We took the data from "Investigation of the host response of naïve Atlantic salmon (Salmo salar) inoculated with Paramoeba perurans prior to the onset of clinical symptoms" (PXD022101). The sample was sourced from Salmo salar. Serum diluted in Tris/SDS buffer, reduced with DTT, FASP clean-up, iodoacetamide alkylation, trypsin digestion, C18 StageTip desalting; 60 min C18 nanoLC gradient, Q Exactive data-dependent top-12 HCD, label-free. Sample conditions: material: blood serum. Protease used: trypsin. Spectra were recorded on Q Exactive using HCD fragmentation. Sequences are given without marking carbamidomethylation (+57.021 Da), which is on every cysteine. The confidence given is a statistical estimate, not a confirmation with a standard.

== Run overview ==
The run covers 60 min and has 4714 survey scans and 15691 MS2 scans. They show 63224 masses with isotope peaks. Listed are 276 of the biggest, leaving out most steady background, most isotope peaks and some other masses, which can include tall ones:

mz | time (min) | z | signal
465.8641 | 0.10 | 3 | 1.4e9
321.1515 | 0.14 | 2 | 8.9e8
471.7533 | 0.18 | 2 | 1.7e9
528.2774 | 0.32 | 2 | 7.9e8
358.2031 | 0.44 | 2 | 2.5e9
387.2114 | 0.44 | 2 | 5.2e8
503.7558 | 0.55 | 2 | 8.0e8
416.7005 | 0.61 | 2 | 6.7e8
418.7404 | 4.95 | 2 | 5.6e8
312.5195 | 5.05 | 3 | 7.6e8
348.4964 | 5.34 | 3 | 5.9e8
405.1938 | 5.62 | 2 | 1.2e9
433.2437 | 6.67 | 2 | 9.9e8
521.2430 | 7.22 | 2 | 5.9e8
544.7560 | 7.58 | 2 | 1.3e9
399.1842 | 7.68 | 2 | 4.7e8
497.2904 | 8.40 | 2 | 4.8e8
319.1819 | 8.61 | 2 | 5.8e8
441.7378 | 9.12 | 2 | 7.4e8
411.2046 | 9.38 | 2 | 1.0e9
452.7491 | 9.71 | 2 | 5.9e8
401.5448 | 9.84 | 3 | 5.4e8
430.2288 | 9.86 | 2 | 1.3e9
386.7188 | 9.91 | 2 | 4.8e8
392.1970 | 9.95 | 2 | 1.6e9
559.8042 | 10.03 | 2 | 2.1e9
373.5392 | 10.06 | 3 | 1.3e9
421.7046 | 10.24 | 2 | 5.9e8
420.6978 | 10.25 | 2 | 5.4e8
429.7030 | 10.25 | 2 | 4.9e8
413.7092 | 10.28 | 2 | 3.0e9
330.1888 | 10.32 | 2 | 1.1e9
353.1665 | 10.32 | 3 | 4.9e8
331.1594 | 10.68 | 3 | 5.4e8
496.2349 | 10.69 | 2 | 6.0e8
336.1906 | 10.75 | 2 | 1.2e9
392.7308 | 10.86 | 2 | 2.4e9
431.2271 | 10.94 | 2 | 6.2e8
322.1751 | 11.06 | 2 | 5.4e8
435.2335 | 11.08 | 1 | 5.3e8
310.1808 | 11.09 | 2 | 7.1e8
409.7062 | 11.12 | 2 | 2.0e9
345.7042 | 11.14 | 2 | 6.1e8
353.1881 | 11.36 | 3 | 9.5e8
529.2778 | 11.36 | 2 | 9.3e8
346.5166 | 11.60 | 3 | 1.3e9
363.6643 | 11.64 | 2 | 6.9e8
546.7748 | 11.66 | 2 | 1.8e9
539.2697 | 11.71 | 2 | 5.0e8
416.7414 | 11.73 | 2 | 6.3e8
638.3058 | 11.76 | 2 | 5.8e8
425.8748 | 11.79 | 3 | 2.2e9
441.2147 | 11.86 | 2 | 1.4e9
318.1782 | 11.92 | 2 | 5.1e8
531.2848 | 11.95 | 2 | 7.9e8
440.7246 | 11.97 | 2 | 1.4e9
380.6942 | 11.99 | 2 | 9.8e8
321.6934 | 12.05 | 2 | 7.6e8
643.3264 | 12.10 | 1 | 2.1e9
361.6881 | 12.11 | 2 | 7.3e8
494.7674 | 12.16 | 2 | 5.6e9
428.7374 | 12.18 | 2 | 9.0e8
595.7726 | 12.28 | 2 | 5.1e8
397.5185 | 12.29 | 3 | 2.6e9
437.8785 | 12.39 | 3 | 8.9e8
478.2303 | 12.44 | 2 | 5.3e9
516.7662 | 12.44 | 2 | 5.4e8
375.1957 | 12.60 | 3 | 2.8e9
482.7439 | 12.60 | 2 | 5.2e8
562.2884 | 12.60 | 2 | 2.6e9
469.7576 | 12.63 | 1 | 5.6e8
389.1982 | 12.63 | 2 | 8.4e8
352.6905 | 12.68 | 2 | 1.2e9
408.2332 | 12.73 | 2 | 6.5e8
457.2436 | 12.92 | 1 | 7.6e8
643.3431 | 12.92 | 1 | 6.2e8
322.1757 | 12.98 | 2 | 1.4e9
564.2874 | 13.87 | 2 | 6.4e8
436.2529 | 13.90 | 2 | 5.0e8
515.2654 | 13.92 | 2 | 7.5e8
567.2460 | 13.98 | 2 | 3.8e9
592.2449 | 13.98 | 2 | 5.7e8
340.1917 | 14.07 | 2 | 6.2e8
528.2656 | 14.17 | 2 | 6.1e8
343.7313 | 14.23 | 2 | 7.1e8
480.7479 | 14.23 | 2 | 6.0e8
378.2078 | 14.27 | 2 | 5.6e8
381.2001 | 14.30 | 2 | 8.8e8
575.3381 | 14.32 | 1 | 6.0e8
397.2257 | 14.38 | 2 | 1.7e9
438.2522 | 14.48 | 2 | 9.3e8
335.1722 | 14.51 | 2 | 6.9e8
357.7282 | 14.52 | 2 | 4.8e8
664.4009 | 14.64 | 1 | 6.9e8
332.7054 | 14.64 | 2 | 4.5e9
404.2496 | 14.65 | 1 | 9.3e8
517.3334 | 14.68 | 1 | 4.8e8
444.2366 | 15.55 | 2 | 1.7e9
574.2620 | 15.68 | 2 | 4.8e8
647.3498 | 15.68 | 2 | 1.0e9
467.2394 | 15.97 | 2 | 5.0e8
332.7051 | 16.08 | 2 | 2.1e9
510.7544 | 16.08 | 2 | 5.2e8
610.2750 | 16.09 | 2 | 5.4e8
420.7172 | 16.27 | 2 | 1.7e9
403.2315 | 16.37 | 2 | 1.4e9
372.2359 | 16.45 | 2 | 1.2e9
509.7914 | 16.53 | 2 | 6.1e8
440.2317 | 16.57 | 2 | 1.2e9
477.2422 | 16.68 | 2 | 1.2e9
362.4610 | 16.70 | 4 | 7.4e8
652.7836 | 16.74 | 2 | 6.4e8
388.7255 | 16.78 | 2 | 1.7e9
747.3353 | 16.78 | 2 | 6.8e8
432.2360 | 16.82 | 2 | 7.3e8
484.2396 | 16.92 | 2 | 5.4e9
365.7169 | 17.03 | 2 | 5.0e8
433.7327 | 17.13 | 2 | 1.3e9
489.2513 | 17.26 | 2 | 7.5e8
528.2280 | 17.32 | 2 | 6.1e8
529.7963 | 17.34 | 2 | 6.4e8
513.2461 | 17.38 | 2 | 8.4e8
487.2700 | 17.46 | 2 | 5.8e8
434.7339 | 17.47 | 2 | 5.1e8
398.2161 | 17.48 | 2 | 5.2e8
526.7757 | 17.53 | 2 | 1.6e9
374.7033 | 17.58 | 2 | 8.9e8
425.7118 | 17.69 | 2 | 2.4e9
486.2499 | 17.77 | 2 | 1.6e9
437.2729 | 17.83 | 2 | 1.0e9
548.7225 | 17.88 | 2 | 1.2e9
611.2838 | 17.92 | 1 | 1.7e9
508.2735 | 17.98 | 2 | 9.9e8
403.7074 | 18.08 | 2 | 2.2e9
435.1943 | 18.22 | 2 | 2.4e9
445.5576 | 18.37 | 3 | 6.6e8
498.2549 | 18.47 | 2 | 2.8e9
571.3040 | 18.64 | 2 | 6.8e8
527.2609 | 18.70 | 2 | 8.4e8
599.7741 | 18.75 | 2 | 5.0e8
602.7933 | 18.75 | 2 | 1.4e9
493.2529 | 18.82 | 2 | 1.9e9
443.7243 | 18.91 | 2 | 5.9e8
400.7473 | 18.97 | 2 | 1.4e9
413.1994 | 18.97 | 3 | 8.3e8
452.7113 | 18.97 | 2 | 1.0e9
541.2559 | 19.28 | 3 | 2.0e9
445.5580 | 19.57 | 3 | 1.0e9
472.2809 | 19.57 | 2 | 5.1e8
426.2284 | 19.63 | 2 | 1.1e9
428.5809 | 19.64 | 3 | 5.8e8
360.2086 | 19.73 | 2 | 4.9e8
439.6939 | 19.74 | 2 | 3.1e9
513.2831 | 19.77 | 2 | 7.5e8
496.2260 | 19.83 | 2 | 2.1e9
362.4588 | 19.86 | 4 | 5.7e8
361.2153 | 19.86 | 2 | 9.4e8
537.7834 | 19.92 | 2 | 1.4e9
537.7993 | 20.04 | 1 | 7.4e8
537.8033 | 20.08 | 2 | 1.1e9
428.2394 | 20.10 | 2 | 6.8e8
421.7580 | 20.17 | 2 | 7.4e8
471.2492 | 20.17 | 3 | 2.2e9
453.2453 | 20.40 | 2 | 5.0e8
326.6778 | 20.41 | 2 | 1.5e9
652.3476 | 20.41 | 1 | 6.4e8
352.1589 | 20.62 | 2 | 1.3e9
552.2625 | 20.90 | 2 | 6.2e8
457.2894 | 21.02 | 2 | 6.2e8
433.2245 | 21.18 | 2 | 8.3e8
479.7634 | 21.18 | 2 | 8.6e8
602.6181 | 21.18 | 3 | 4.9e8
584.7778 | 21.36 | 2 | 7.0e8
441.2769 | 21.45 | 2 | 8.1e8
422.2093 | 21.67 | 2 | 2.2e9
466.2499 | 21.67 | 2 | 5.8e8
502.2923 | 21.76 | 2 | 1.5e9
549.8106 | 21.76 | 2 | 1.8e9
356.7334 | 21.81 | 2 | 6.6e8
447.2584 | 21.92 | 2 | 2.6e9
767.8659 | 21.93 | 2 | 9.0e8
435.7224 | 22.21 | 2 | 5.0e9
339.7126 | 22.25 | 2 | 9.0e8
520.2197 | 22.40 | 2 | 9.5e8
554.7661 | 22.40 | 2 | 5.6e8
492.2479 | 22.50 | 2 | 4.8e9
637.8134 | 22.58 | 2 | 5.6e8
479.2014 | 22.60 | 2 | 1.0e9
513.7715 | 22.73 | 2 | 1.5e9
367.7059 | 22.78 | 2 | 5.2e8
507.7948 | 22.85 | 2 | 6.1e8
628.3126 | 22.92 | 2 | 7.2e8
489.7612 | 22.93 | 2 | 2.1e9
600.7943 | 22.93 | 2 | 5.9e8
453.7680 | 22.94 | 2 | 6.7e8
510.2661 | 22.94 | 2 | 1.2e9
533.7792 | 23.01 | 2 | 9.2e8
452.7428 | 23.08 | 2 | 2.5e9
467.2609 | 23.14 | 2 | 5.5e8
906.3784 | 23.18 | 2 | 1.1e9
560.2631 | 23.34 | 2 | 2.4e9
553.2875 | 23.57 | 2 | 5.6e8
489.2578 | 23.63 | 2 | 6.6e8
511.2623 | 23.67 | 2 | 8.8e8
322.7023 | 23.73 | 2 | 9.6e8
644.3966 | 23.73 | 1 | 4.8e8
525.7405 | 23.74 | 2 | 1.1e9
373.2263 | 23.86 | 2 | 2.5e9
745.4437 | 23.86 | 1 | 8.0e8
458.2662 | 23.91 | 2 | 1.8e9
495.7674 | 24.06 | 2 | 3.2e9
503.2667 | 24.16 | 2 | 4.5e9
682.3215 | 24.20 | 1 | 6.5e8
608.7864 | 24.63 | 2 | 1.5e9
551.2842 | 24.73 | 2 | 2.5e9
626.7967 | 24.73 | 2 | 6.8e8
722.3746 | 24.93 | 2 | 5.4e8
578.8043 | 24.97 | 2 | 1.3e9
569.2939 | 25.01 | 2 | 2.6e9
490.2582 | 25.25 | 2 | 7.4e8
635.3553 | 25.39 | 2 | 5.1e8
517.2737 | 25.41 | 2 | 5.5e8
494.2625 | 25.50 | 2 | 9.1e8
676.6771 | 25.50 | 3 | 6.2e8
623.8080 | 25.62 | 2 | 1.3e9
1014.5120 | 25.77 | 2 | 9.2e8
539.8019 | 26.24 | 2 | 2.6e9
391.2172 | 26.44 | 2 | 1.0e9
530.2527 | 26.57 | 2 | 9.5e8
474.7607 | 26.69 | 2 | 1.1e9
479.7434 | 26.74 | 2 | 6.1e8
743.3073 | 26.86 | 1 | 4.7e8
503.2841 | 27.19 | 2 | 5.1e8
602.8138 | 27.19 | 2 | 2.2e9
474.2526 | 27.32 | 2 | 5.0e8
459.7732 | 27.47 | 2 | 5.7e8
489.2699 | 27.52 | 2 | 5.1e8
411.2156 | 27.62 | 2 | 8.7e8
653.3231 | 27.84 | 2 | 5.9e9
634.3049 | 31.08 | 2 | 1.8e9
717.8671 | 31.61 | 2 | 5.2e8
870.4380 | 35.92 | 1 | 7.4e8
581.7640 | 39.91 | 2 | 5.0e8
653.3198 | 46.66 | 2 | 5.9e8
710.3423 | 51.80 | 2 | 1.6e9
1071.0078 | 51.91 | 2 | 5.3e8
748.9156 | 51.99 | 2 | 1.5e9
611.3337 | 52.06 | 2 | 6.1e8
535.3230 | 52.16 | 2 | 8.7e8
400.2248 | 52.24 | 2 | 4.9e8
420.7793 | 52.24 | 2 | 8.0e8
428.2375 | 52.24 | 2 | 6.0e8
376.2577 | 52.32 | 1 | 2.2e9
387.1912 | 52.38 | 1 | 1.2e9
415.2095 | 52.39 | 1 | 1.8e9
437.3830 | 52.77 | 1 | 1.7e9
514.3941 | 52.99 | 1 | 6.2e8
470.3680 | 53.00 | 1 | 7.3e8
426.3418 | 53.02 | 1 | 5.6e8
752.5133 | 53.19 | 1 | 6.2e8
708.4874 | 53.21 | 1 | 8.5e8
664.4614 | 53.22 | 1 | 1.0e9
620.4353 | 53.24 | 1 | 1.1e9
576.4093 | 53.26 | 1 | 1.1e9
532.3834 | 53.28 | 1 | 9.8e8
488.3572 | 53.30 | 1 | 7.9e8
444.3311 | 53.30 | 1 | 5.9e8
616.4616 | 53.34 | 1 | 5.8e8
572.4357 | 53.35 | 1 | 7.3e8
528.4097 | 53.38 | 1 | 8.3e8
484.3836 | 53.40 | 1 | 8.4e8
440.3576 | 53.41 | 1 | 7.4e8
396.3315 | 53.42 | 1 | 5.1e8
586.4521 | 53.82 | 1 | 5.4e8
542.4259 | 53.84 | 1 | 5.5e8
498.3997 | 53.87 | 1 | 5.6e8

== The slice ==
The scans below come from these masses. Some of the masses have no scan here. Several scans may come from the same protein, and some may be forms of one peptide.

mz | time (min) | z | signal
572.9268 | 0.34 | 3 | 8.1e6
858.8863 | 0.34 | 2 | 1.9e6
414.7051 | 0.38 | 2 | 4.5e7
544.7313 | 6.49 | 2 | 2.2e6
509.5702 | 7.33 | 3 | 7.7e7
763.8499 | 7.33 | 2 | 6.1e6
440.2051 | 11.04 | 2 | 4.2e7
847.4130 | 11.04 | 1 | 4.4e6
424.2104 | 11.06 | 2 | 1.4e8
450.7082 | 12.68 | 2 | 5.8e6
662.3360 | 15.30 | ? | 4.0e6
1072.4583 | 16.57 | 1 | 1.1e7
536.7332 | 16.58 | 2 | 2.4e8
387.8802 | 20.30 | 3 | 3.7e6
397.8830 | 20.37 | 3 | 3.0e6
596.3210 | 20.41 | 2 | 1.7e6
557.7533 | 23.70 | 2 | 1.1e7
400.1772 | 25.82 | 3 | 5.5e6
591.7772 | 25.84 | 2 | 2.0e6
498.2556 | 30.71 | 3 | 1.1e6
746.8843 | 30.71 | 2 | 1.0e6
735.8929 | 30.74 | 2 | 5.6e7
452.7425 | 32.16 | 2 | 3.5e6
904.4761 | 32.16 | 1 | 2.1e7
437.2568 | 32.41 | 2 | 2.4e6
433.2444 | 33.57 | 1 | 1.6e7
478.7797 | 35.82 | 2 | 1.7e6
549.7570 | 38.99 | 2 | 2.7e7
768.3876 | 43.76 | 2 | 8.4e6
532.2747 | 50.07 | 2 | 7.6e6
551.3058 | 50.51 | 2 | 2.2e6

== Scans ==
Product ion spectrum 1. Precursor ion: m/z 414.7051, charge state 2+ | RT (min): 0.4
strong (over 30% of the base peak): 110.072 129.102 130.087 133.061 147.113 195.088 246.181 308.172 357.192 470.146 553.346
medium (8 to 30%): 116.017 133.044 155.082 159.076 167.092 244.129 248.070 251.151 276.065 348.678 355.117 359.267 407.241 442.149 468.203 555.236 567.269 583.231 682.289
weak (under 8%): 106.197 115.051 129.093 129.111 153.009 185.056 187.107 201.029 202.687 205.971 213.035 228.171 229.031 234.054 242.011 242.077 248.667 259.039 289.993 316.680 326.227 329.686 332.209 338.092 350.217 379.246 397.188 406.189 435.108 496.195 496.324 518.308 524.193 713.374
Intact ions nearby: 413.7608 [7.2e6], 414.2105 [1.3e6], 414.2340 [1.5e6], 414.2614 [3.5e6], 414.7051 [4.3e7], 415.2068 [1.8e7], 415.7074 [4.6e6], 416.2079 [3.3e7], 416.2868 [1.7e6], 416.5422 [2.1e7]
Proposed sequence: DCGHLVK, secure
Protein: Saxitoxin and tetrodotoxin-binding protein 2 (LOC106604696, A0A1S3RTD1)
Annotated peaks: 110.072 [imm(H)], 129.102 [y1-H2O+], 130.087 [y1-NH3+], 133.044 [imm(C(cam))], 147.113 [y1+], 167.092 [int. GH-CO], 195.088 [int. GH], 228.171 [y2-H2O+], 246.181 [y2+], 248.070 [a2+], 248.667 [y4++], 251.151 [int. HL], 276.065 [b2+], 308.172 [int. GHL], 348.678 [y6-NH3++], 350.217 [int. HLV], 355.117 [int. CGH], 357.192 [y6++], 359.267 [y3+], 406.189 [p-NH3++], 407.241 [int. GHLV], 442.149 [a4+], 468.203 [int. CGHL], 470.146 [b4+], 496.324 [y4+], 553.346 [y5+], 555.236 [a5+], 583.231 [b5+], 713.374 [y6+]

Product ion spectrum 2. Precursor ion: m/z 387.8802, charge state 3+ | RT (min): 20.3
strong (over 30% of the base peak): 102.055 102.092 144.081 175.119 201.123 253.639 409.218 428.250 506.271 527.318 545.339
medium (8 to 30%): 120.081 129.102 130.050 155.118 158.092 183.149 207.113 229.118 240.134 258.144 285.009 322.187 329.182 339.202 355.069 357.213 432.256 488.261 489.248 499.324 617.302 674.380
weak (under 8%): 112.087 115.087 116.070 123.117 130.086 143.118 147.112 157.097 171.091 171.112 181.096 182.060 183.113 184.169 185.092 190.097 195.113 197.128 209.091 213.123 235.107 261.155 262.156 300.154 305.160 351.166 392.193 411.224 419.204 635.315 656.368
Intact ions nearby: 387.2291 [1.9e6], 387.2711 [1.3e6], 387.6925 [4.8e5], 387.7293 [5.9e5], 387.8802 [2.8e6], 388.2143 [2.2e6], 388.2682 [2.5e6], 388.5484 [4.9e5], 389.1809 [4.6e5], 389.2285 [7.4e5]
Proposed sequence: KEVAVEPSFR, secure
Protein: a variant or close relative of Heparin cofactor 2 (LOC106603687, A0A1S3RLE8)
Annotated peaks: 102.055 [imm(E)], 112.087 [imm(R-NH3)], 120.081 [imm(F)], 143.118 [int. VA-CO], 157.097 [int. PS-CO], 158.092 [y1-NH3+], 171.112 [int. VA], 175.119 [y1+], 185.092 [int. PS], 201.123 [int. EV-CO], 207.113 [int. SF-CO], 229.118 [int. EV], 235.107 [int. SF], 240.134 [b2-H2O+], 253.639 [y4++], 258.144 [b2+], 300.154 [int. EVA], 305.160 [y2-NH3+], 322.187 [y2+], 339.202 [b3-H2O+], 357.213 [b3+], 392.193 [y3-NH3+], 409.218 [y3+], 411.224 [b4-NH3+], 428.250 [b4+], 488.261 [y4-H2O+], 489.248 [y4-NH3+], 499.324 [a5+], 506.271 [y4+], 527.318 [b5+], 617.302 [y5-H2O+], 635.315 [y5+]

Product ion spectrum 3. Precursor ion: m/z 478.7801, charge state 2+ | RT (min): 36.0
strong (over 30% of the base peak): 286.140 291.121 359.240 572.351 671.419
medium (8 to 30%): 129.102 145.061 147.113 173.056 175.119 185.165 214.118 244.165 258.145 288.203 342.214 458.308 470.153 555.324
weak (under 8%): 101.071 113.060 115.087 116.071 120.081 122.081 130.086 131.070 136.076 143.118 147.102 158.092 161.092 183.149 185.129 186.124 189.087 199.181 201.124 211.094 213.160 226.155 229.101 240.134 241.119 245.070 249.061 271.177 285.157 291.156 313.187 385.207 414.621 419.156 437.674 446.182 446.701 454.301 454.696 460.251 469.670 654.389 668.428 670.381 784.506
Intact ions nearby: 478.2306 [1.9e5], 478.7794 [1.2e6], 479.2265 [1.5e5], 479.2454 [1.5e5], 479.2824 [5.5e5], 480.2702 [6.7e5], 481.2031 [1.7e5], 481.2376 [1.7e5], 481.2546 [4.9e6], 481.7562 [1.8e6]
Proposed sequence: DGLVNVALR, secure
Protein: Uncharacterized protein isoform X1 (LOC106605344, A0A1S3RWS0)
Annotated peaks: 145.061 [a2+], 158.092 [y1-NH3+], 173.056 [b2+], 175.119 [y1+], 185.129 [int. AL], 185.165 [int. LV-CO], 186.124 [int. VN-CO], 213.160 [int. LV], 214.118 [int. VN], 258.145 [a3+], 271.177 [y2-NH3+], 285.157 [int. NVA], 286.140 [b3+], 288.203 [y2+], 313.187 [int. VNV], 342.214 [y3-NH3+], 359.240 [y3+], 385.207 [b4+], 458.308 [y4+], 555.324 [y5-NH3+], 572.351 [y5+], 654.389 [y6-NH3+], 671.419 [y6+], 784.506 [y7+]

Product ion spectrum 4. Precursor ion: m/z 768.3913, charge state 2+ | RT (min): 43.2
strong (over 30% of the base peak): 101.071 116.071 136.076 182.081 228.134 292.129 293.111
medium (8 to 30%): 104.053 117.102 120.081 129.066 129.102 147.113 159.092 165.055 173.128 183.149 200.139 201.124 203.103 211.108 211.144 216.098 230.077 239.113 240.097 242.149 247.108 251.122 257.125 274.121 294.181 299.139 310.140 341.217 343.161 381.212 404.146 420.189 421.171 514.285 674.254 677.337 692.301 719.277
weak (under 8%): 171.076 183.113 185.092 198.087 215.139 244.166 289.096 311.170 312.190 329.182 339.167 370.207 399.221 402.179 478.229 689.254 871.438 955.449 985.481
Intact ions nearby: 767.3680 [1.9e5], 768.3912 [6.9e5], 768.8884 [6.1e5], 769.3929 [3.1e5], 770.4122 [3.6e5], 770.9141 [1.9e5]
Proposed sequence: unknown

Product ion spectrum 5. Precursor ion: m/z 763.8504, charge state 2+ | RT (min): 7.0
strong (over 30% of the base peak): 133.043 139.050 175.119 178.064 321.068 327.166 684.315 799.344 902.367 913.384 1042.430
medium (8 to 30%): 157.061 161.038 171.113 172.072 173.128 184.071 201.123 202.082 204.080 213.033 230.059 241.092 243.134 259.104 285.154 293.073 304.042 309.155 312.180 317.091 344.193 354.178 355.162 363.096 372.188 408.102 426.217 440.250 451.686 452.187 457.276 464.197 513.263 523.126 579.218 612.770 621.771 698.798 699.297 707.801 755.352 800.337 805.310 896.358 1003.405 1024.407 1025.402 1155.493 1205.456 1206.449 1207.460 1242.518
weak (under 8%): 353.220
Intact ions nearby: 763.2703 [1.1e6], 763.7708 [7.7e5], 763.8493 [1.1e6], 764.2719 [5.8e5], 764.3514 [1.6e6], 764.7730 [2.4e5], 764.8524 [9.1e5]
Proposed sequence: IGNSLENDGNSNHR, secure
Protein: Uncharacterized protein isoform X1 (LOC106605344, A0A1S3RWS0)
Annotated peaks: 171.113 [b2+], 175.119 [y1+], 241.092 [int. GNS-H2O], 259.104 [int. GNS], 285.154 [b3+], 312.180 [y2+], 344.193 [a4+], 354.178 [b4-H2O+], 355.162 [b4-NH3+], 372.188 [b4+], 426.217 [y3+], 513.263 [y4+], 612.770 [y11-H2O++], 621.771 [y11++], 684.315 [y6+], 698.798 [y13-NH3++], 699.297 [y13-NH3++ 13C], 755.352 [p-NH3++], 799.344 [y7+], 896.358 [y8-NH3+], 913.384 [y8+], 1024.407 [y9-H2O+], 1025.402 [y9-NH3+], 1042.430 [y9+], 1155.493 [y10+]
Further peaks fit a co-eluting peptide: CCSDTPPEDCER, charge 2, m/z 763.27; its peaks: 321.068 [b2+], 408.102 [b3+], 523.126 [b4+], 579.218 [y4+], 805.310 [y6+], 902.367 [y7+]

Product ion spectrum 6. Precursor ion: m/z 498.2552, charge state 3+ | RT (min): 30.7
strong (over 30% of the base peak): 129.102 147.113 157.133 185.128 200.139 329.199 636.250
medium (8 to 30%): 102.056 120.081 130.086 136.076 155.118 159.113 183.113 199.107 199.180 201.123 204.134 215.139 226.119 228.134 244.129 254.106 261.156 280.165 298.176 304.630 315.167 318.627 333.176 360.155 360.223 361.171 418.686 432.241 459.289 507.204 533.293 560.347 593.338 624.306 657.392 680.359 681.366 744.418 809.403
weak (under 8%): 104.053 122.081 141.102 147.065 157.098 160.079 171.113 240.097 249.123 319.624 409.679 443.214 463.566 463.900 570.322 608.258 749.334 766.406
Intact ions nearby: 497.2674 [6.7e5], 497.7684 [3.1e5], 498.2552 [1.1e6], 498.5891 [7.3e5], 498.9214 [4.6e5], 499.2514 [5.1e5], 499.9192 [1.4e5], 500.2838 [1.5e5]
Proposed sequence: NLEQEISPTVVNK and a sodium ion in place of a proton (+21.982 Da), position not fixed by the fragments, probable
Protein: Heparin cofactor 2 (LOC106603687, A0A1S3RLE8)
Annotated peaks: 102.056 [imm(E)], 129.102 [y1-H2O+], 130.086 [y1-NH3+], 147.113 [y1+], 200.139 [a2+], 228.134 [b2+], 244.129 [y2-NH3+], 261.156 [y2+], 280.165 [int. ISP-H2O], 298.176 [int. ISP], 329.199 [y6++], 360.223 [y3+], 459.289 [y4+], 560.347 [y5+], 624.306 [y11-H2O++], 636.250 [b5+], 657.392 [y6+], 744.418 [y7+], 749.334 [b6+]

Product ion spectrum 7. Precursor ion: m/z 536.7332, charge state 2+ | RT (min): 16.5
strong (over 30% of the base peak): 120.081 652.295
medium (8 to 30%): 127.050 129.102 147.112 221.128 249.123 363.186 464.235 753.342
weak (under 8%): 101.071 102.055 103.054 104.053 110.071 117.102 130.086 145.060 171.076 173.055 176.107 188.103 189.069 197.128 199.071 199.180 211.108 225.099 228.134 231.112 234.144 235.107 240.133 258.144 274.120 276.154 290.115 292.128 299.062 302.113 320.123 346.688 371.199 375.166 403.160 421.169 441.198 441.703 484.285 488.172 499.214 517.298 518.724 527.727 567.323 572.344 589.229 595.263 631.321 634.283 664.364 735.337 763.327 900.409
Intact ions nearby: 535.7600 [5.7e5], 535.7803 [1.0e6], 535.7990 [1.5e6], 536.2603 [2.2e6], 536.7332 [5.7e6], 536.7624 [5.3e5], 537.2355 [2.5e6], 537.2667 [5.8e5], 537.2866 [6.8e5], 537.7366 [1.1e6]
Proposed sequence: GDFTGMTSEK, secure
Protein: Heparin cofactor 2 (LOC106603687, A0A1S3RLE8)
Annotated peaks: 102.055 [imm(E)], 104.053 [imm(M)], 120.081 [imm(F)], 129.102 [y1-H2O+], 130.086 [y1-NH3+], 145.060 [a2+], 147.112 [y1+], 173.055 [b2+], 189.069 [int. GM], 221.128 [int. FT-CO], 231.112 [int. FT-H2O], 249.123 [int. FT], 258.144 [y2-H2O+], 276.154 [y2+], 290.115 [int. TGM], 292.128 [a3+], 302.113 [b3-H2O+], 320.123 [b3+], 363.186 [y3+], 403.160 [b4-H2O+], 421.169 [b4+], 441.703 [y8-H2O++], 464.235 [y4+], 499.214 [y9-H2O++], 527.727 [p-H2O++], 634.283 [y6-H2O+], 652.295 [y6+], 735.337 [y7-H2O+], 753.342 [y7+], 900.409 [y8+]

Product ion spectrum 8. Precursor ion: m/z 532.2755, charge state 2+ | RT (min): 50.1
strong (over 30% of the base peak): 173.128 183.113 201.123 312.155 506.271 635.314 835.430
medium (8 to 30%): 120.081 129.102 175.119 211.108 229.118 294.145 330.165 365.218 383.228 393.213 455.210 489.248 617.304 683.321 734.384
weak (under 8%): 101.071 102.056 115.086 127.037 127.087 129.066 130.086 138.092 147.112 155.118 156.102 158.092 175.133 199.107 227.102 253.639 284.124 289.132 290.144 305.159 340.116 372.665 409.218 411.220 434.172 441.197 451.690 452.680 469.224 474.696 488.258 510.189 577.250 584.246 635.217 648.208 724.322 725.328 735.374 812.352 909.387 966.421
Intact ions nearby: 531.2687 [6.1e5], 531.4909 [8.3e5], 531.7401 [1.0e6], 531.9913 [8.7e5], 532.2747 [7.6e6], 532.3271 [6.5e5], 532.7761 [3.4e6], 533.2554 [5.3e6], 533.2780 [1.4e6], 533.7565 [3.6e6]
Proposed sequence: EVTVEPSFR, secure
Protein: Heparin cofactor 2 (LOC106603687, A0A1S3RLE8)
Annotated peaks: 102.056 [a1+], 120.081 [imm(F)], 158.092 [y1-NH3+], 175.119 [y1+], 199.107 [int. EP-CO], 201.123 [a2+], 211.108 [b2-H2O+], 227.102 [int. EP], 229.118 [b2+], 253.639 [y4++], 305.159 [y2-NH3+], 312.155 [b3-H2O+], 330.165 [b3+], 409.218 [y3+], 411.220 [b4-H2O+], 488.258 [y4-H2O+], 489.248 [y4-NH3+], 506.271 [y4+], 617.304 [y5-H2O+], 635.314 [y5+], 734.384 [y6+], 835.430 [y7+]

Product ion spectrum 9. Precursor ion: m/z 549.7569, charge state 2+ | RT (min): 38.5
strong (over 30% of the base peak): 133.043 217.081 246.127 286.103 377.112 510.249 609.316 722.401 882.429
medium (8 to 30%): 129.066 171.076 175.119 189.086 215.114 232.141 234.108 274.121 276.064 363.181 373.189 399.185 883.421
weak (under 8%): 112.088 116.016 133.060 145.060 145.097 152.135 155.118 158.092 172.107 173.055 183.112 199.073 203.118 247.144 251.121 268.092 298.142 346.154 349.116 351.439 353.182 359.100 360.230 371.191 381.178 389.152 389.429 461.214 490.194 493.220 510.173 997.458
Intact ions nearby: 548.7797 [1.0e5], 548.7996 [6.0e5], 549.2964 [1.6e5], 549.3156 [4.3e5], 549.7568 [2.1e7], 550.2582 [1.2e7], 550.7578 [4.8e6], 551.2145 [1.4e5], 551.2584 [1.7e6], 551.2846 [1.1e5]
Proposed sequence: TDCLVFMGR, secure
Protein: Heparin cofactor 2 (LOC106603687, A0A1S3RLE8)
Annotated peaks: 112.088 [imm(R-NH3)], 133.043 [imm(C(cam))], 158.092 [y1-NH3+], 175.119 [y1+], 189.086 [a2+], 199.073 [b2-H2O+], 215.114 [y2-NH3+], 217.081 [b2+], 232.141 [y2+], 246.127 [int. CL-CO], 247.144 [int. VF], 274.121 [int. CL], 276.064 [int. DC], 346.154 [y3-NH3+], 349.116 [a3+], 359.100 [b3-H2O+], 360.230 [int. LVF], 363.181 [y3+], 373.189 [int. CLV], 377.112 [b3+], 389.152 [int. DCL], 490.194 [b4+], 493.220 [y4-NH3+], 510.249 [y4+], 609.316 [y5+], 722.401 [y6+], 882.429 [y7+], 997.458 [y8+]

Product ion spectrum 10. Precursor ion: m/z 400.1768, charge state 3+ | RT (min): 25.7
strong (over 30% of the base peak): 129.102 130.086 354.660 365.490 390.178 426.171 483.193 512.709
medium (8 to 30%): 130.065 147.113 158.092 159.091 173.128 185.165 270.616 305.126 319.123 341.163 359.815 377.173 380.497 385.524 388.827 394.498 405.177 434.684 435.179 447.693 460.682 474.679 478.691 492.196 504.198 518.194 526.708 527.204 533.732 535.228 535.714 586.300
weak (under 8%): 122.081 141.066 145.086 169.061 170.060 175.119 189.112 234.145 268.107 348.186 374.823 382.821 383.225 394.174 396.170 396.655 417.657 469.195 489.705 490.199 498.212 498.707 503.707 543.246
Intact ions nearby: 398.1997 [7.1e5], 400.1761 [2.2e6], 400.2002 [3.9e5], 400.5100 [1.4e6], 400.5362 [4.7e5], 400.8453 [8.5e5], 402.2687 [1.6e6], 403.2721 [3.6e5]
Proposed sequence: no reliable match

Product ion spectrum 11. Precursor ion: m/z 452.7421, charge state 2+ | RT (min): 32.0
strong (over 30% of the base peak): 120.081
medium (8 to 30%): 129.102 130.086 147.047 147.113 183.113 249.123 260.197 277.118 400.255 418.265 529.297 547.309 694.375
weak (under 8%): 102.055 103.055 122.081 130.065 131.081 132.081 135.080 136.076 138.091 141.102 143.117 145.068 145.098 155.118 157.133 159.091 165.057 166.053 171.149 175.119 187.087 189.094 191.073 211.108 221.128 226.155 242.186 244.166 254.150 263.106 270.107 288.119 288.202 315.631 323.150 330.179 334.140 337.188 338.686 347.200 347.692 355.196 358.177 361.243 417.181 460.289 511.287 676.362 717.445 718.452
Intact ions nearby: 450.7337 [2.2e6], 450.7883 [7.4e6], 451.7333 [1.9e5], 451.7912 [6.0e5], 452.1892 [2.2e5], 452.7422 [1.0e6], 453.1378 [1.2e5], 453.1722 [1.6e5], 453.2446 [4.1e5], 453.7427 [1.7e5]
Proposed sequence: [Gln->pyro-Glu]-QVFEGTLK, secure
Protein: Mannose-binding protein C (MBL2, B5XEZ1)
Annotated peaks: 102.055 [imm(E)], 120.081 [imm(F)], 129.102 [y1-H2O+], 130.086 [y1-NH3+], 147.113 [y1+], 183.113 [a2+], 211.108 [b2+], 242.186 [y2-H2O+], 249.123 [int. FE-CO], 260.197 [y2+], 270.107 [int. EGT-H2O], 277.118 [int. FE], 288.119 [int. EGT], 330.179 [a3+], 334.140 [int. FEG], 338.686 [y6-H2O++], 347.692 [y6++], 358.177 [b3+], 361.243 [y3+], 400.255 [y4-H2O+], 418.265 [y4+], 529.297 [y5-H2O+], 547.309 [y5+], 676.362 [y6-H2O+], 694.375 [y6+]

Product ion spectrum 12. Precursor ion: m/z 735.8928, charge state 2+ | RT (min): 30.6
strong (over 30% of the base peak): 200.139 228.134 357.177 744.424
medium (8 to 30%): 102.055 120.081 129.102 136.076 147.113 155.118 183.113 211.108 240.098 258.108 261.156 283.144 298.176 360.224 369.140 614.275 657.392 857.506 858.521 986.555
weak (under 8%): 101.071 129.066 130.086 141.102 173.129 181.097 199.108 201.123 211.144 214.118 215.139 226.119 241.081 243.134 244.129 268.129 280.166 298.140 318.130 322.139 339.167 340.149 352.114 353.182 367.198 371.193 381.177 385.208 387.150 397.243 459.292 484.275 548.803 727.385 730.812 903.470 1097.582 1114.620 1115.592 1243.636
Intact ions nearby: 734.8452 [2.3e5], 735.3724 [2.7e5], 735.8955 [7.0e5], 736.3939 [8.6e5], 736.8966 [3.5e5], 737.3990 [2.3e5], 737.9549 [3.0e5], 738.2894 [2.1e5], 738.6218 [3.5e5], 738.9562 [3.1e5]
Against scan 6, this peptide measures about 21.97 Da lighter. Recurring here: that scan's b2+, y1+, y2+, y3+, y4+, y6+ and y7+. Moved by the same mass: that scan's b5+ to 614.275.
Proposed sequence: NLEQEISPTVVNK, secure
Protein: Heparin cofactor 2 (LOC106603687, A0A1S3RLE8)
Annotated peaks: 101.071 [imm(Q)], 102.055 [imm(E)], 129.102 [y1-H2O+], 130.086 [y1-NH3+], 147.113 [y1+], 173.129 [int. IS-CO], 181.097 [int. PT-H2O], 183.113 [int. IS-H2O], 199.108 [int. PT], 200.139 [a2+], 201.123 [int. IS], 211.108 [b2-NH3+], 214.118 [int. VN], 215.139 [int. LE-CO], 228.134 [b2+], 240.098 [int. EQ-H2O], 243.134 [int. LE], 244.129 [y2-NH3+], 258.108 [int. EQ], 261.156 [y2+], 280.166 [int. ISP-H2O], 298.176 [int. ISP], 339.167 [b3-H2O+], 340.149 [b3-NH3+], 353.182 [int. LEQ-H2O], 357.177 [b3+], 360.224 [y3+], 369.140 [int. EQE-H2O], 371.193 [int. LEQ], 385.208 [int. SPTV], 387.150 [int. EQE], 397.243 [int. PTVV], 459.292 [y4+], 548.803 [y10-H2O++], 614.275 [b5+], 657.392 [y6+], 727.385 [p-NH3++], 744.424 [y7+], 857.506 [y8+], 986.555 [y9+], 1097.582 [y10-NH3+]

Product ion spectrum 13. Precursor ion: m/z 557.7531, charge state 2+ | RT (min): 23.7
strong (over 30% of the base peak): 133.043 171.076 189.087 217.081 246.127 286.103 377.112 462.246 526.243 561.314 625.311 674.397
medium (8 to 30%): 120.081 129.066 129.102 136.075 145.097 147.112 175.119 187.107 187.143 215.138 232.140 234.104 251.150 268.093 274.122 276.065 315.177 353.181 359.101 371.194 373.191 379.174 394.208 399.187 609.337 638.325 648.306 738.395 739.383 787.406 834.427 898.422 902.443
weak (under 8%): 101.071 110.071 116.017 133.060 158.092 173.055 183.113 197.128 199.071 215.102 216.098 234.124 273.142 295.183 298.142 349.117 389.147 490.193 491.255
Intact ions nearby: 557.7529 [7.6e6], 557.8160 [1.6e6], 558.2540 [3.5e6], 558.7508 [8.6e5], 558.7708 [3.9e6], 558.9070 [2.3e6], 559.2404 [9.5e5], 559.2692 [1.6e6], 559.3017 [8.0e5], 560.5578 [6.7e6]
Compared with scan 9, the neutral mass is about 15.99 Da heavier. Recurring here: that scan's b2+, b3+, b4+, y1+ and y2+. Moved by the same mass: scan 9's y3+ to 379.174, y4+ to 526.243, y5+ to 625.311, y6+ to 738.395, y7+ to 898.422.
Proposed sequence: TDCLVFM[Oxidation]GR, secure
Protein: Heparin cofactor 2 (LOC106603687, A0A1S3RLE8)
Annotated peaks: 120.081 [imm(F)], 133.043 [imm(C(cam))], 158.092 [y1-NH3+], 175.119 [y1+], 189.087 [a2+], 199.071 [b2-H2O+], 217.081 [b2+], 232.140 [y2+], 315.177 [y3-CH4SO+], 349.117 [a3+], 359.101 [b3-H2O+], 373.191 [int. CLV], 377.112 [b3+], 379.174 [y3+], 389.147 [int. DCL], 462.246 [y4-CH4SO+], 490.193 [b4+], 526.243 [y4+], 561.314 [y5-CH4SO+], 625.311 [y5+], 674.397 [y6-CH4SO+], 738.395 [y6+], 834.427 [y7-CH4SO+], 898.422 [y7+]

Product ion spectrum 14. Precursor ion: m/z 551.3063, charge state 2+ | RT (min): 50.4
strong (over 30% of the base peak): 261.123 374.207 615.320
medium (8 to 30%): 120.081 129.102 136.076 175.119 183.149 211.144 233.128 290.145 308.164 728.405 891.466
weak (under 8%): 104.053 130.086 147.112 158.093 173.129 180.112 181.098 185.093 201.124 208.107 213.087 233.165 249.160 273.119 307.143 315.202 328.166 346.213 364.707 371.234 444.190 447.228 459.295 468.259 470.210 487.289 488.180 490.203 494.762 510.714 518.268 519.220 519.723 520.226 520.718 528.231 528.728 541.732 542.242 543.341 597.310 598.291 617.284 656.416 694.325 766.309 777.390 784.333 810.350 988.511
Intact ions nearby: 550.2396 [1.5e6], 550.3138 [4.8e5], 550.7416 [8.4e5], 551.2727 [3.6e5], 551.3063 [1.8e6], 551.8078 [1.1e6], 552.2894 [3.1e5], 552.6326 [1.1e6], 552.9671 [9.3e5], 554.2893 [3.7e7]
Proposed sequence: IPYIPAGQSR, secure
Protein: Uncharacterized protein isoform X1 (LOC106605344, A0A1S3RWS0)
Annotated peaks: 136.076 [imm(Y)], 158.093 [y1-NH3+], 175.119 [y1+], 183.149 [a2+], 211.144 [b2+], 233.128 [int. PY-CO], 261.123 [int. PY], 273.119 [int. GQS], 308.164 [y6++], 346.213 [a3+], 364.707 [y7++], 374.207 [b3+], 447.228 [y4+], 459.295 [a4+], 487.289 [b4+], 494.762 [y9++], 518.268 [y5+], 597.310 [y6-H2O+], 598.291 [y6-NH3+], 615.320 [y6+], 728.405 [y7+], 891.466 [y8+], 988.511 [y9+]

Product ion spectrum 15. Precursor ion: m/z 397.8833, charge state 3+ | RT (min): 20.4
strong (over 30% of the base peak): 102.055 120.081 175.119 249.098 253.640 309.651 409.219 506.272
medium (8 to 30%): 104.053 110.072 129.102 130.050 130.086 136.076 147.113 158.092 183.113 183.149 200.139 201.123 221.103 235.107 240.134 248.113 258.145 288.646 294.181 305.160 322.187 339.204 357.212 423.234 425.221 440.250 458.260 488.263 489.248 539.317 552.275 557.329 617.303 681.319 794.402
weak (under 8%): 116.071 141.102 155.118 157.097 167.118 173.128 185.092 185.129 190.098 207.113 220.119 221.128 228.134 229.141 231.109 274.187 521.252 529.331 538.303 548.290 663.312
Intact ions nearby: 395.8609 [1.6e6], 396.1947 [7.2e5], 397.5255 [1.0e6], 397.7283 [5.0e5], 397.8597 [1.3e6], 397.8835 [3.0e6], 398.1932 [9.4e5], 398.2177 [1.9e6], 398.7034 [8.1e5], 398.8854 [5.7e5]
Compared with scan 8, this peptide measures about 128.09 Da heavier. Recurring here: that scan's y1+, y3+, y4+ and y4++. Shifted by that mass: that scan's b2+ to 357.212 (b3+ here), b3+ to 458.260 (b4+ here).
Proposed sequence: KEVTVEPSFR, secure
Protein: Heparin cofactor 2 (LOC106603687, A0A1S3RLE8)
Annotated peaks: 102.055 [imm(E)], 120.081 [imm(F)], 157.097 [int. PS-CO], 158.092 [y1-NH3+], 173.128 [int. VT-CO], 175.119 [y1+], 183.113 [int. VT-H2O], 185.092 [int. PS], 201.123 [int. VT], 207.113 [int. SF-CO], 235.107 [int. SF], 240.134 [b2-H2O+], 253.640 [y4++], 258.145 [b2+], 305.160 [y2-NH3+], 309.651 [y5-NH3++], 322.187 [y2+], 339.204 [b3-H2O+], 357.212 [b3+], 409.219 [y3+], 440.250 [b4-H2O+], 458.260 [b4+], 488.263 [y4-H2O+], 489.248 [y4-NH3+], 506.272 [y4+], 529.331 [a5+], 539.317 [b5-H2O+], 557.329 [b5+], 617.303 [y5-H2O+]
Further peaks fit a co-eluting peptide: MQHIEETFR, charge 3, m/z 397.53; its peaks: 423.234 [y3+], 552.275 [y4+], 681.319 [y5+], 794.402 [y6+]

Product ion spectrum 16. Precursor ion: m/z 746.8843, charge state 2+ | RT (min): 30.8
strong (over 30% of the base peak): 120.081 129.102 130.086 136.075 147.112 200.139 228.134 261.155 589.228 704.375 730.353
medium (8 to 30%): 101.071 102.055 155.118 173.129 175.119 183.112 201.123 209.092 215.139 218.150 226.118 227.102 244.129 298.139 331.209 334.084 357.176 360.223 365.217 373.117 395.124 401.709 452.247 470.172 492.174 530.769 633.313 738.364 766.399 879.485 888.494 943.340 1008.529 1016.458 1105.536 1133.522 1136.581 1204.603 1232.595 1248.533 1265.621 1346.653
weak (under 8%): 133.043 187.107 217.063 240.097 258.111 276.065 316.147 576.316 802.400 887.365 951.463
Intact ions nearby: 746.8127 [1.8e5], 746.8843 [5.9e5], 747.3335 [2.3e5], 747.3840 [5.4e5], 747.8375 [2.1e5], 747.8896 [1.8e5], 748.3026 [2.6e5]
Proposed sequence: unidentified

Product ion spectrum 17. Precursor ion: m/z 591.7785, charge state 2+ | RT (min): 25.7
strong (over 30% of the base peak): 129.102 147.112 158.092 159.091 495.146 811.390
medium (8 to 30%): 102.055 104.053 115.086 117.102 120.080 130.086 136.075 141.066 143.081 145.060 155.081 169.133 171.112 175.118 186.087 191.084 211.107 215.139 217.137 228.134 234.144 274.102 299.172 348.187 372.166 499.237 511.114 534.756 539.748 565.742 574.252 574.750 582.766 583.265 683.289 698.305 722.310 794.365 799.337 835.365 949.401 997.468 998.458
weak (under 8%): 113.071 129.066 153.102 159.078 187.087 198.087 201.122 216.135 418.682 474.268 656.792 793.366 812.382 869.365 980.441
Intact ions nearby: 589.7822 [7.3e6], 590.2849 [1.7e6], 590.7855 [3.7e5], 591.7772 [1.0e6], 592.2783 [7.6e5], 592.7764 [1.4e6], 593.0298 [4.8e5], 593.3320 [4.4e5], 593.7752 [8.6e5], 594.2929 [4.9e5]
Proposed sequence: NAWLNVDNSK plus a sodium ion in place of a proton (+21.982 Da), site not determined, probable
Protein: Mannose-binding protein C (MBL2, B5XEZ1)
Annotated peaks: 129.102 [y1-H2O+], 130.086 [y1-NH3+], 147.112 [y1+], 158.092 [a2+], 159.091 [imm(W)], 186.087 [b2+], 216.135 [y2-H2O+], 228.134 [int. LN], 234.144 [y2+], 348.187 [y3+], 372.166 [b3+], 499.237 [y8++], 534.756 [y9++], 582.766 [p-H2O++], 583.265 [p-NH3++], 698.305 [y6+], 794.365 [y7-NH3+], 811.390 [y7+], 835.365 [b7+], 980.441 [y8-NH3+], 997.468 [y8+]

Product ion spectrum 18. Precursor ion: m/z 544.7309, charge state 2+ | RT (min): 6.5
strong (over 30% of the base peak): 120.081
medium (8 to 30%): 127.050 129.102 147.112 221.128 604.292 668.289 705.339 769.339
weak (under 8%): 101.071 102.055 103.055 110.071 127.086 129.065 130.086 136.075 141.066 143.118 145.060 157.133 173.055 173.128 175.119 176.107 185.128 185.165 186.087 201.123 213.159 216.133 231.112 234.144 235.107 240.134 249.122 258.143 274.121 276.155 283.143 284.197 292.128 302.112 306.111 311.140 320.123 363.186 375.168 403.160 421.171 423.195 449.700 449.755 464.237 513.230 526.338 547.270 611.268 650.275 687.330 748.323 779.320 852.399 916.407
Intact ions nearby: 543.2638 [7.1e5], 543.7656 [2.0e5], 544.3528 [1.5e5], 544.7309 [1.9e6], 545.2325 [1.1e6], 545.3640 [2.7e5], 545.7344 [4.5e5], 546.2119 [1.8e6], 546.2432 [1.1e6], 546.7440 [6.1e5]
Relative to scan 7, this peptide measures about 16.00 Da heavier. Shared peaks include scan 7's b2+, b3+, b4+, y1+, y2+, y3+ and y4+. Moved by the same mass: that scan's y6+ to 668.289, y7+ to 769.339, y8+ to 916.407.
Proposed sequence: GDFTGM[Oxidation]TSEK, secure
Protein: Heparin cofactor 2 (LOC106603687, A0A1S3RLE8)
Annotated peaks: 102.055 [imm(E)], 120.081 [imm(F)], 129.102 [y1-H2O+], 130.086 [y1-NH3+], 145.060 [a2+], 147.112 [y1+], 173.055 [b2+], 221.128 [int. FT-CO], 231.112 [int. FT-H2O], 249.122 [int. FT], 258.143 [y2-H2O+], 276.155 [y2+], 292.128 [a3+], 302.112 [b3-H2O+], 306.111 [int. TGM[Oxidation]], 320.123 [b3+], 363.186 [y3+], 403.160 [b4-H2O+], 421.171 [b4+], 449.700 [y8-H2O++], 464.237 [y4+], 547.270 [y5-CH4SO+], 604.292 [y6-CH4SO+], 611.268 [y5+], 650.275 [y6-H2O+], 668.289 [y6+], 705.339 [y7-CH4SO+], 769.339 [y7+], 916.407 [y8+]

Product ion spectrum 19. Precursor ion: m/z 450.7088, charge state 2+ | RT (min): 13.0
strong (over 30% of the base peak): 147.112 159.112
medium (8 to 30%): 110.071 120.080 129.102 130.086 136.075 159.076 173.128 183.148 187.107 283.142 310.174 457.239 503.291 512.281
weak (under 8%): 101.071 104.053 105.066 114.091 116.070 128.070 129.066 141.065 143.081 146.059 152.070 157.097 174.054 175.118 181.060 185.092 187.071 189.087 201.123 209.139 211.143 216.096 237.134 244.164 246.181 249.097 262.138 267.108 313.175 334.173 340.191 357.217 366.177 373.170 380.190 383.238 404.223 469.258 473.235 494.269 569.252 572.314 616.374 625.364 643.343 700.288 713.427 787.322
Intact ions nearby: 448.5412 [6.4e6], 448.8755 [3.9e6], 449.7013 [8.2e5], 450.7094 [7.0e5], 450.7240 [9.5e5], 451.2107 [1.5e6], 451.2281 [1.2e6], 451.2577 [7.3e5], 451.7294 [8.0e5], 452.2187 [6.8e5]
Proposed sequence: LSM[Oxidation]YQDK, secure
Protein: Uncharacterized protein isoform X1 (LOC106605344, A0A1S3RWS0)
Annotated peaks: 101.071 [imm(Q)], 104.053 [imm(M)], 129.102 [y1-H2O+], 130.086 [y1-NH3+], 136.075 [imm(Y)], 147.112 [y1+], 173.128 [a2+], 201.123 [b2+], 262.138 [y2+], 373.170 [y3-NH3+], 700.288 [y5+], 787.322 [y6+]
Further peaks fit a co-eluting peptide: STPLVGTAR, charge 2, m/z 451.26; its peaks: 175.118 [y1+], 189.087 [b2+], 404.223 [y4+], 503.291 [y5+], 616.374 [y6+], 713.427 [y7+]

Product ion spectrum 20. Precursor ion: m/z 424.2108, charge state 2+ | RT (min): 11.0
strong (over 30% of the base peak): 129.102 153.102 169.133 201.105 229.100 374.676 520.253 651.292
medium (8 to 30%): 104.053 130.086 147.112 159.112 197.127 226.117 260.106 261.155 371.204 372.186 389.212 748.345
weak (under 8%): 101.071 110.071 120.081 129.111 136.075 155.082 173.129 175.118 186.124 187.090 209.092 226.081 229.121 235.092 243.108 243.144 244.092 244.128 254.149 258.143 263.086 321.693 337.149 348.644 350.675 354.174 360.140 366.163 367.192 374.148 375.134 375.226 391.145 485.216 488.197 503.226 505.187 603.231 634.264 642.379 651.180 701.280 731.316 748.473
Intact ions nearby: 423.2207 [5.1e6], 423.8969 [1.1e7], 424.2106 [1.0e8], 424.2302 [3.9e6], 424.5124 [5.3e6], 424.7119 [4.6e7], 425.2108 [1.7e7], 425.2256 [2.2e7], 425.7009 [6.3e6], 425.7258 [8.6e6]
Proposed sequence: VPMMQNK, secure
Protein: Heparin cofactor 2 (LOC106603687, A0A1S3RLE8)
Annotated peaks: 101.071 [imm(Q)], 104.053 [imm(M)], 129.102 [y1-H2O+], 130.086 [y1-NH3+], 147.112 [y1+], 169.133 [a2+], 197.127 [b2+], 201.105 [int. PM-CO], 229.100 [int. PM], 235.092 [int. MM-CO], 243.108 [int. QN], 243.144 [y2-H2O+], 244.128 [y2-NH3+], 260.106 [int. MQ], 261.155 [y2+], 263.086 [int. MM], 360.140 [int. PMM], 366.163 [y6-NH3++], 371.204 [y3-H2O+], 372.186 [y3-NH3+], 374.148 [int. MQN], 374.676 [y6++], 389.212 [y3+], 391.145 [int. MMQ], 488.197 [int. PMMQ], 503.226 [y4-NH3+], 505.187 [int. MMQN], 520.253 [y4+], 634.264 [y5-NH3+], 651.292 [y5+], 731.316 [y6-NH3+], 748.345 [y6+]

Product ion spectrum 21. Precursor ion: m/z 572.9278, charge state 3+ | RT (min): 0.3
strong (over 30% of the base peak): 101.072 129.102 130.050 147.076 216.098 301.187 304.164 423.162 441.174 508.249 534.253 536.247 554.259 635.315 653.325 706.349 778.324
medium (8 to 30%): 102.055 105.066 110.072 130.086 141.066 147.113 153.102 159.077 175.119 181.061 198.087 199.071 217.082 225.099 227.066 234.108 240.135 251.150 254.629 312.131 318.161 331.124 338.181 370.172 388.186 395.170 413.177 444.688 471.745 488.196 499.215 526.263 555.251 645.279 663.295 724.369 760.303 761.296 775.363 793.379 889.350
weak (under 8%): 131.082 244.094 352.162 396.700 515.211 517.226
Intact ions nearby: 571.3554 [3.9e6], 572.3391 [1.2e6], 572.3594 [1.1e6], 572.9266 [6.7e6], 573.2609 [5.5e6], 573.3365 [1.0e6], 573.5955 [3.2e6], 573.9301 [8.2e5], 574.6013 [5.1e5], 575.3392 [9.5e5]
Proposed sequence: ESSHIVASQDEKDGSQ, secure
Protein: Saxitoxin and tetrodotoxin-binding protein 2 (LOC106604696, A0A1S3RTD1)
Annotated peaks: 101.072 [imm(Q)], 102.055 [a1+], 110.072 [imm(H)], 130.050 [y1-NH3+], 131.082 [int. AS-CO], 141.066 [int. AS-H2O], 147.076 [y1+], 159.077 [int. AS], 199.071 [b2-H2O+], 216.098 [y2-H2O+], 217.082 [b2+], 225.099 [int. SH], 234.108 [y2+], 244.094 [int. QD], 251.150 [int. HI], 312.131 [int. SSH], 318.161 [b6-H2O++], 331.124 [int. SQD], 338.181 [int. SHI], 388.186 [int. KDGS], 413.177 [a4+], 423.162 [b4-H2O+], 441.174 [b4+], 444.688 [y8-H2O++], 488.196 [int. DEKD], 517.226 [y5-NH3+], 526.263 [a5+], 534.253 [y5+], 536.247 [b5-H2O+], 554.259 [b5+], 635.315 [b6-H2O+], 645.279 [y6-H2O+], 653.325 [b6+], 663.295 [y6+], 706.349 [b7-H2O+], 724.369 [b7+], 760.303 [y7-H2O+], 761.296 [y7-NH3+], 778.324 [y7+], 793.379 [b8-H2O+], 889.350 [y8-NH3+]

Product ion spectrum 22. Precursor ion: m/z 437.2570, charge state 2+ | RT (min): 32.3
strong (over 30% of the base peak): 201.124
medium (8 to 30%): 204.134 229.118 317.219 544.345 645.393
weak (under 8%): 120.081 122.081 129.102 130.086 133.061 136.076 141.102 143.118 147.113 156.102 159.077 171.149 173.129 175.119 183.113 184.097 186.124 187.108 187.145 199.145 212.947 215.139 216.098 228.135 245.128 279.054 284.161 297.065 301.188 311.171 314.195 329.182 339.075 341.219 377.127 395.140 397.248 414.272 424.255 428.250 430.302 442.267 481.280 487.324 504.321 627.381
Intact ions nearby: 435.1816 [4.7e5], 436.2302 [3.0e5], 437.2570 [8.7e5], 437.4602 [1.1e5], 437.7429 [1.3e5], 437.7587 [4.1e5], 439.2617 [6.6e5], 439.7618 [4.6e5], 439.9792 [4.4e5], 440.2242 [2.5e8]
Proposed sequence: DITGGLLGK, secure
Protein: Sushi domain-containing protein 2 (LOC106568204, A0A1S3LTC3)
Annotated peaks: 129.102 [y1-H2O+], 130.086 [y1-NH3+], 147.113 [y1+], 159.077 [int. TG], 186.124 [y2-H2O+], 187.108 [y2-NH3+], 187.145 [int. IT-CO], 201.124 [a2+], 204.134 [y2+], 215.139 [int. IT], 216.098 [int. TGG], 228.135 [int. GGL], 229.118 [b2+], 314.195 [y7-H2O++], 317.219 [y3+], 329.182 [int. ITGG], 341.219 [int. GGLL], 428.250 [p-H2O++], 430.302 [y4+], 487.324 [y5+], 544.345 [y6+], 627.381 [y7-H2O+], 645.393 [y7+]

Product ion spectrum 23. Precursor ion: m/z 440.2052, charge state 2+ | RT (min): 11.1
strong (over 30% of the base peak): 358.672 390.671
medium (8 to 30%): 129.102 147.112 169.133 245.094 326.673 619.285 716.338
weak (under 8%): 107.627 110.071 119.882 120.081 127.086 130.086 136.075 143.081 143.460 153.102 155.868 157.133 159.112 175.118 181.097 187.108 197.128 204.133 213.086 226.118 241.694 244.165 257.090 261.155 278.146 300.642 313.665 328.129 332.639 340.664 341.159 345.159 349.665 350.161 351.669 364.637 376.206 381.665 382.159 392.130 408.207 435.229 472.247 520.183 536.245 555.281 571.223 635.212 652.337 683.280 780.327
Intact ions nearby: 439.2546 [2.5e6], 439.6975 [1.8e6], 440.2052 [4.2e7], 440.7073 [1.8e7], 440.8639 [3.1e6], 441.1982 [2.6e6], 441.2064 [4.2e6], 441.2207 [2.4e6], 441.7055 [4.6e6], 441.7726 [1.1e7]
Against scan 20, the neutral mass is about 31.99 Da heavier. The peaks in common include that scan's b2+, y1+ and y2+. Shifted by that mass, divided by the ion's charge: scan 20's y5+ to 683.280, y6+ to 780.327, y6++ to 390.671.
Proposed sequence: VPM[Oxidation]M[Oxidation]QNK, secure
Protein: Heparin cofactor 2 (LOC106603687, A0A1S3RLE8)
Annotated peaks: 129.102 [y1-H2O+], 130.086 [y1-NH3+], 147.112 [y1+], 169.133 [a2+], 197.128 [b2+], 261.155 [y2+], 358.672 [y6-CH4SO++], 382.159 [y6-NH3++], 390.671 [y6++], 392.130 [int. PM[Oxidation]M[Oxidation]], 408.207 [p-CH4SO++], 472.247 [y4-CH4SO+], 536.245 [y4+], 619.285 [y5-CH4SO+], 683.280 [y5+], 716.338 [y6-CH4SO+], 780.327 [y6+]

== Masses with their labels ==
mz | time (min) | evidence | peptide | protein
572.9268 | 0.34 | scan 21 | ESSHIVASQDEKDGSQ | Saxitoxin and tetrodotoxin-binding protein 2 (A0A1S3RTD1)
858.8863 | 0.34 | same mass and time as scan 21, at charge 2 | ESSHIVASQDEKDGSQ | Saxitoxin and tetrodotoxin-binding protein 2 (A0A1S3RTD1)
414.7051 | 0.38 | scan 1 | DCGHLVK | Saxitoxin and tetrodotoxin-binding protein 2 (A0A1S3RTD1)
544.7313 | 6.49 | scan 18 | GDFTGM[Oxidation]TSEK | Heparin cofactor 2 (A0A1S3RLE8)
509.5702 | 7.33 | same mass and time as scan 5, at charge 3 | IGNSLENDGNSNHR | Uncharacterized protein isoform X1 (A0A1S3RWS0)
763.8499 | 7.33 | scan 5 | IGNSLENDGNSNHR | Uncharacterized protein isoform X1 (A0A1S3RWS0)
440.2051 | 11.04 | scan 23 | VPM[Oxidation]M[Oxidation]QNK | Heparin cofactor 2 (A0A1S3RLE8)
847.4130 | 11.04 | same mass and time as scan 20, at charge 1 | VPMMQNK | Heparin cofactor 2 (A0A1S3RLE8)
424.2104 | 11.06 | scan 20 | VPMMQNK | Heparin cofactor 2 (A0A1S3RLE8)
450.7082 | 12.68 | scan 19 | LSM[Oxidation]YQDK | Uncharacterized protein isoform X1 (A0A1S3RWS0)
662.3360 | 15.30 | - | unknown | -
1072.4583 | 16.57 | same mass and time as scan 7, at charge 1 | GDFTGMTSEK | Heparin cofactor 2 (A0A1S3RLE8)
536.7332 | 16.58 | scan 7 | GDFTGMTSEK | Heparin cofactor 2 (A0A1S3RLE8)
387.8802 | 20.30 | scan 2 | KEVAVEPSFR | a variant or close relative of Heparin cofactor 2 (A0A1S3RLE8)
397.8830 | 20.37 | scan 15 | KEVTVEPSFR | Heparin cofactor 2 (A0A1S3RLE8)
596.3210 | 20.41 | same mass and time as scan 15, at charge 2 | KEVTVEPSFR | Heparin cofactor 2 (A0A1S3RLE8)
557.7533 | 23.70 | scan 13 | TDCLVFM[Oxidation]GR | Heparin cofactor 2 (A0A1S3RLE8)
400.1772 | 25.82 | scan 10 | unknown | -
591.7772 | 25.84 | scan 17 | NAWLNVDNSK with a sodium ion in place of a proton (+21.982 Da); the site is not settled | MBL2
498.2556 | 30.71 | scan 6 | NLEQEISPTVVNK plus a sodium ion in place of a proton (+21.982 Da), site not determined | Heparin cofactor 2 (A0A1S3RLE8)
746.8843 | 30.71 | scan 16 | unknown | -
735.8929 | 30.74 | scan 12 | NLEQEISPTVVNK | Heparin cofactor 2 (A0A1S3RLE8)
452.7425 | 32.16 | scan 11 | [Gln->pyro-Glu]-QVFEGTLK | MBL2
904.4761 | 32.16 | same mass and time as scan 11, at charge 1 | [Gln->pyro-Glu]-QVFEGTLK | MBL2
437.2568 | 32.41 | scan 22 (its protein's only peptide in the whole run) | DITGGLLGK | Sushi domain-containing protein 2 (A0A1S3LTC3) (rests on one peptide)
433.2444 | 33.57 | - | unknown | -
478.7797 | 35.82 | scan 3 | DGLVNVALR | Uncharacterized protein isoform X1 (A0A1S3RWS0)
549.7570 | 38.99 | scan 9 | TDCLVFMGR | Heparin cofactor 2 (A0A1S3RLE8)
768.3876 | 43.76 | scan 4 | unknown | -
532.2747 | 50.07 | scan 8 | EVTVEPSFR | Heparin cofactor 2 (A0A1S3RLE8)
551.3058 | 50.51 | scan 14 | IPYIPAGQSR | Uncharacterized protein isoform X1 (A0A1S3RWS0)

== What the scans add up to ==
- Scans 1 and 21: 2 peptides of Saxitoxin and tetrodotoxin-binding protein 2 (LOC106604696, A0A1S3RTD1). These scans cover residues 24-30 and 188-203 of its 203 residues.
- Scans 2, 6, 7, 8, 9, 12, 13, 15, 18, 20 and 23: 7 peptides of Heparin cofactor 2 (LOC106603687, A0A1S3RLE8) or of its close relatives.
- Scans 3, 5, 14 and 19: 4 peptides of Uncharacterized protein isoform X1 (LOC106605344, A0A1S3RWS0). These scans cover residues 21-29, 103-116, 214-220 and 457-466 of its 530 residues.
- Scans 11 and 17: 2 peptides of Mannose-binding protein C (MBL2, B5XEZ1). These scans cover residues 166-183 of its 240 residues.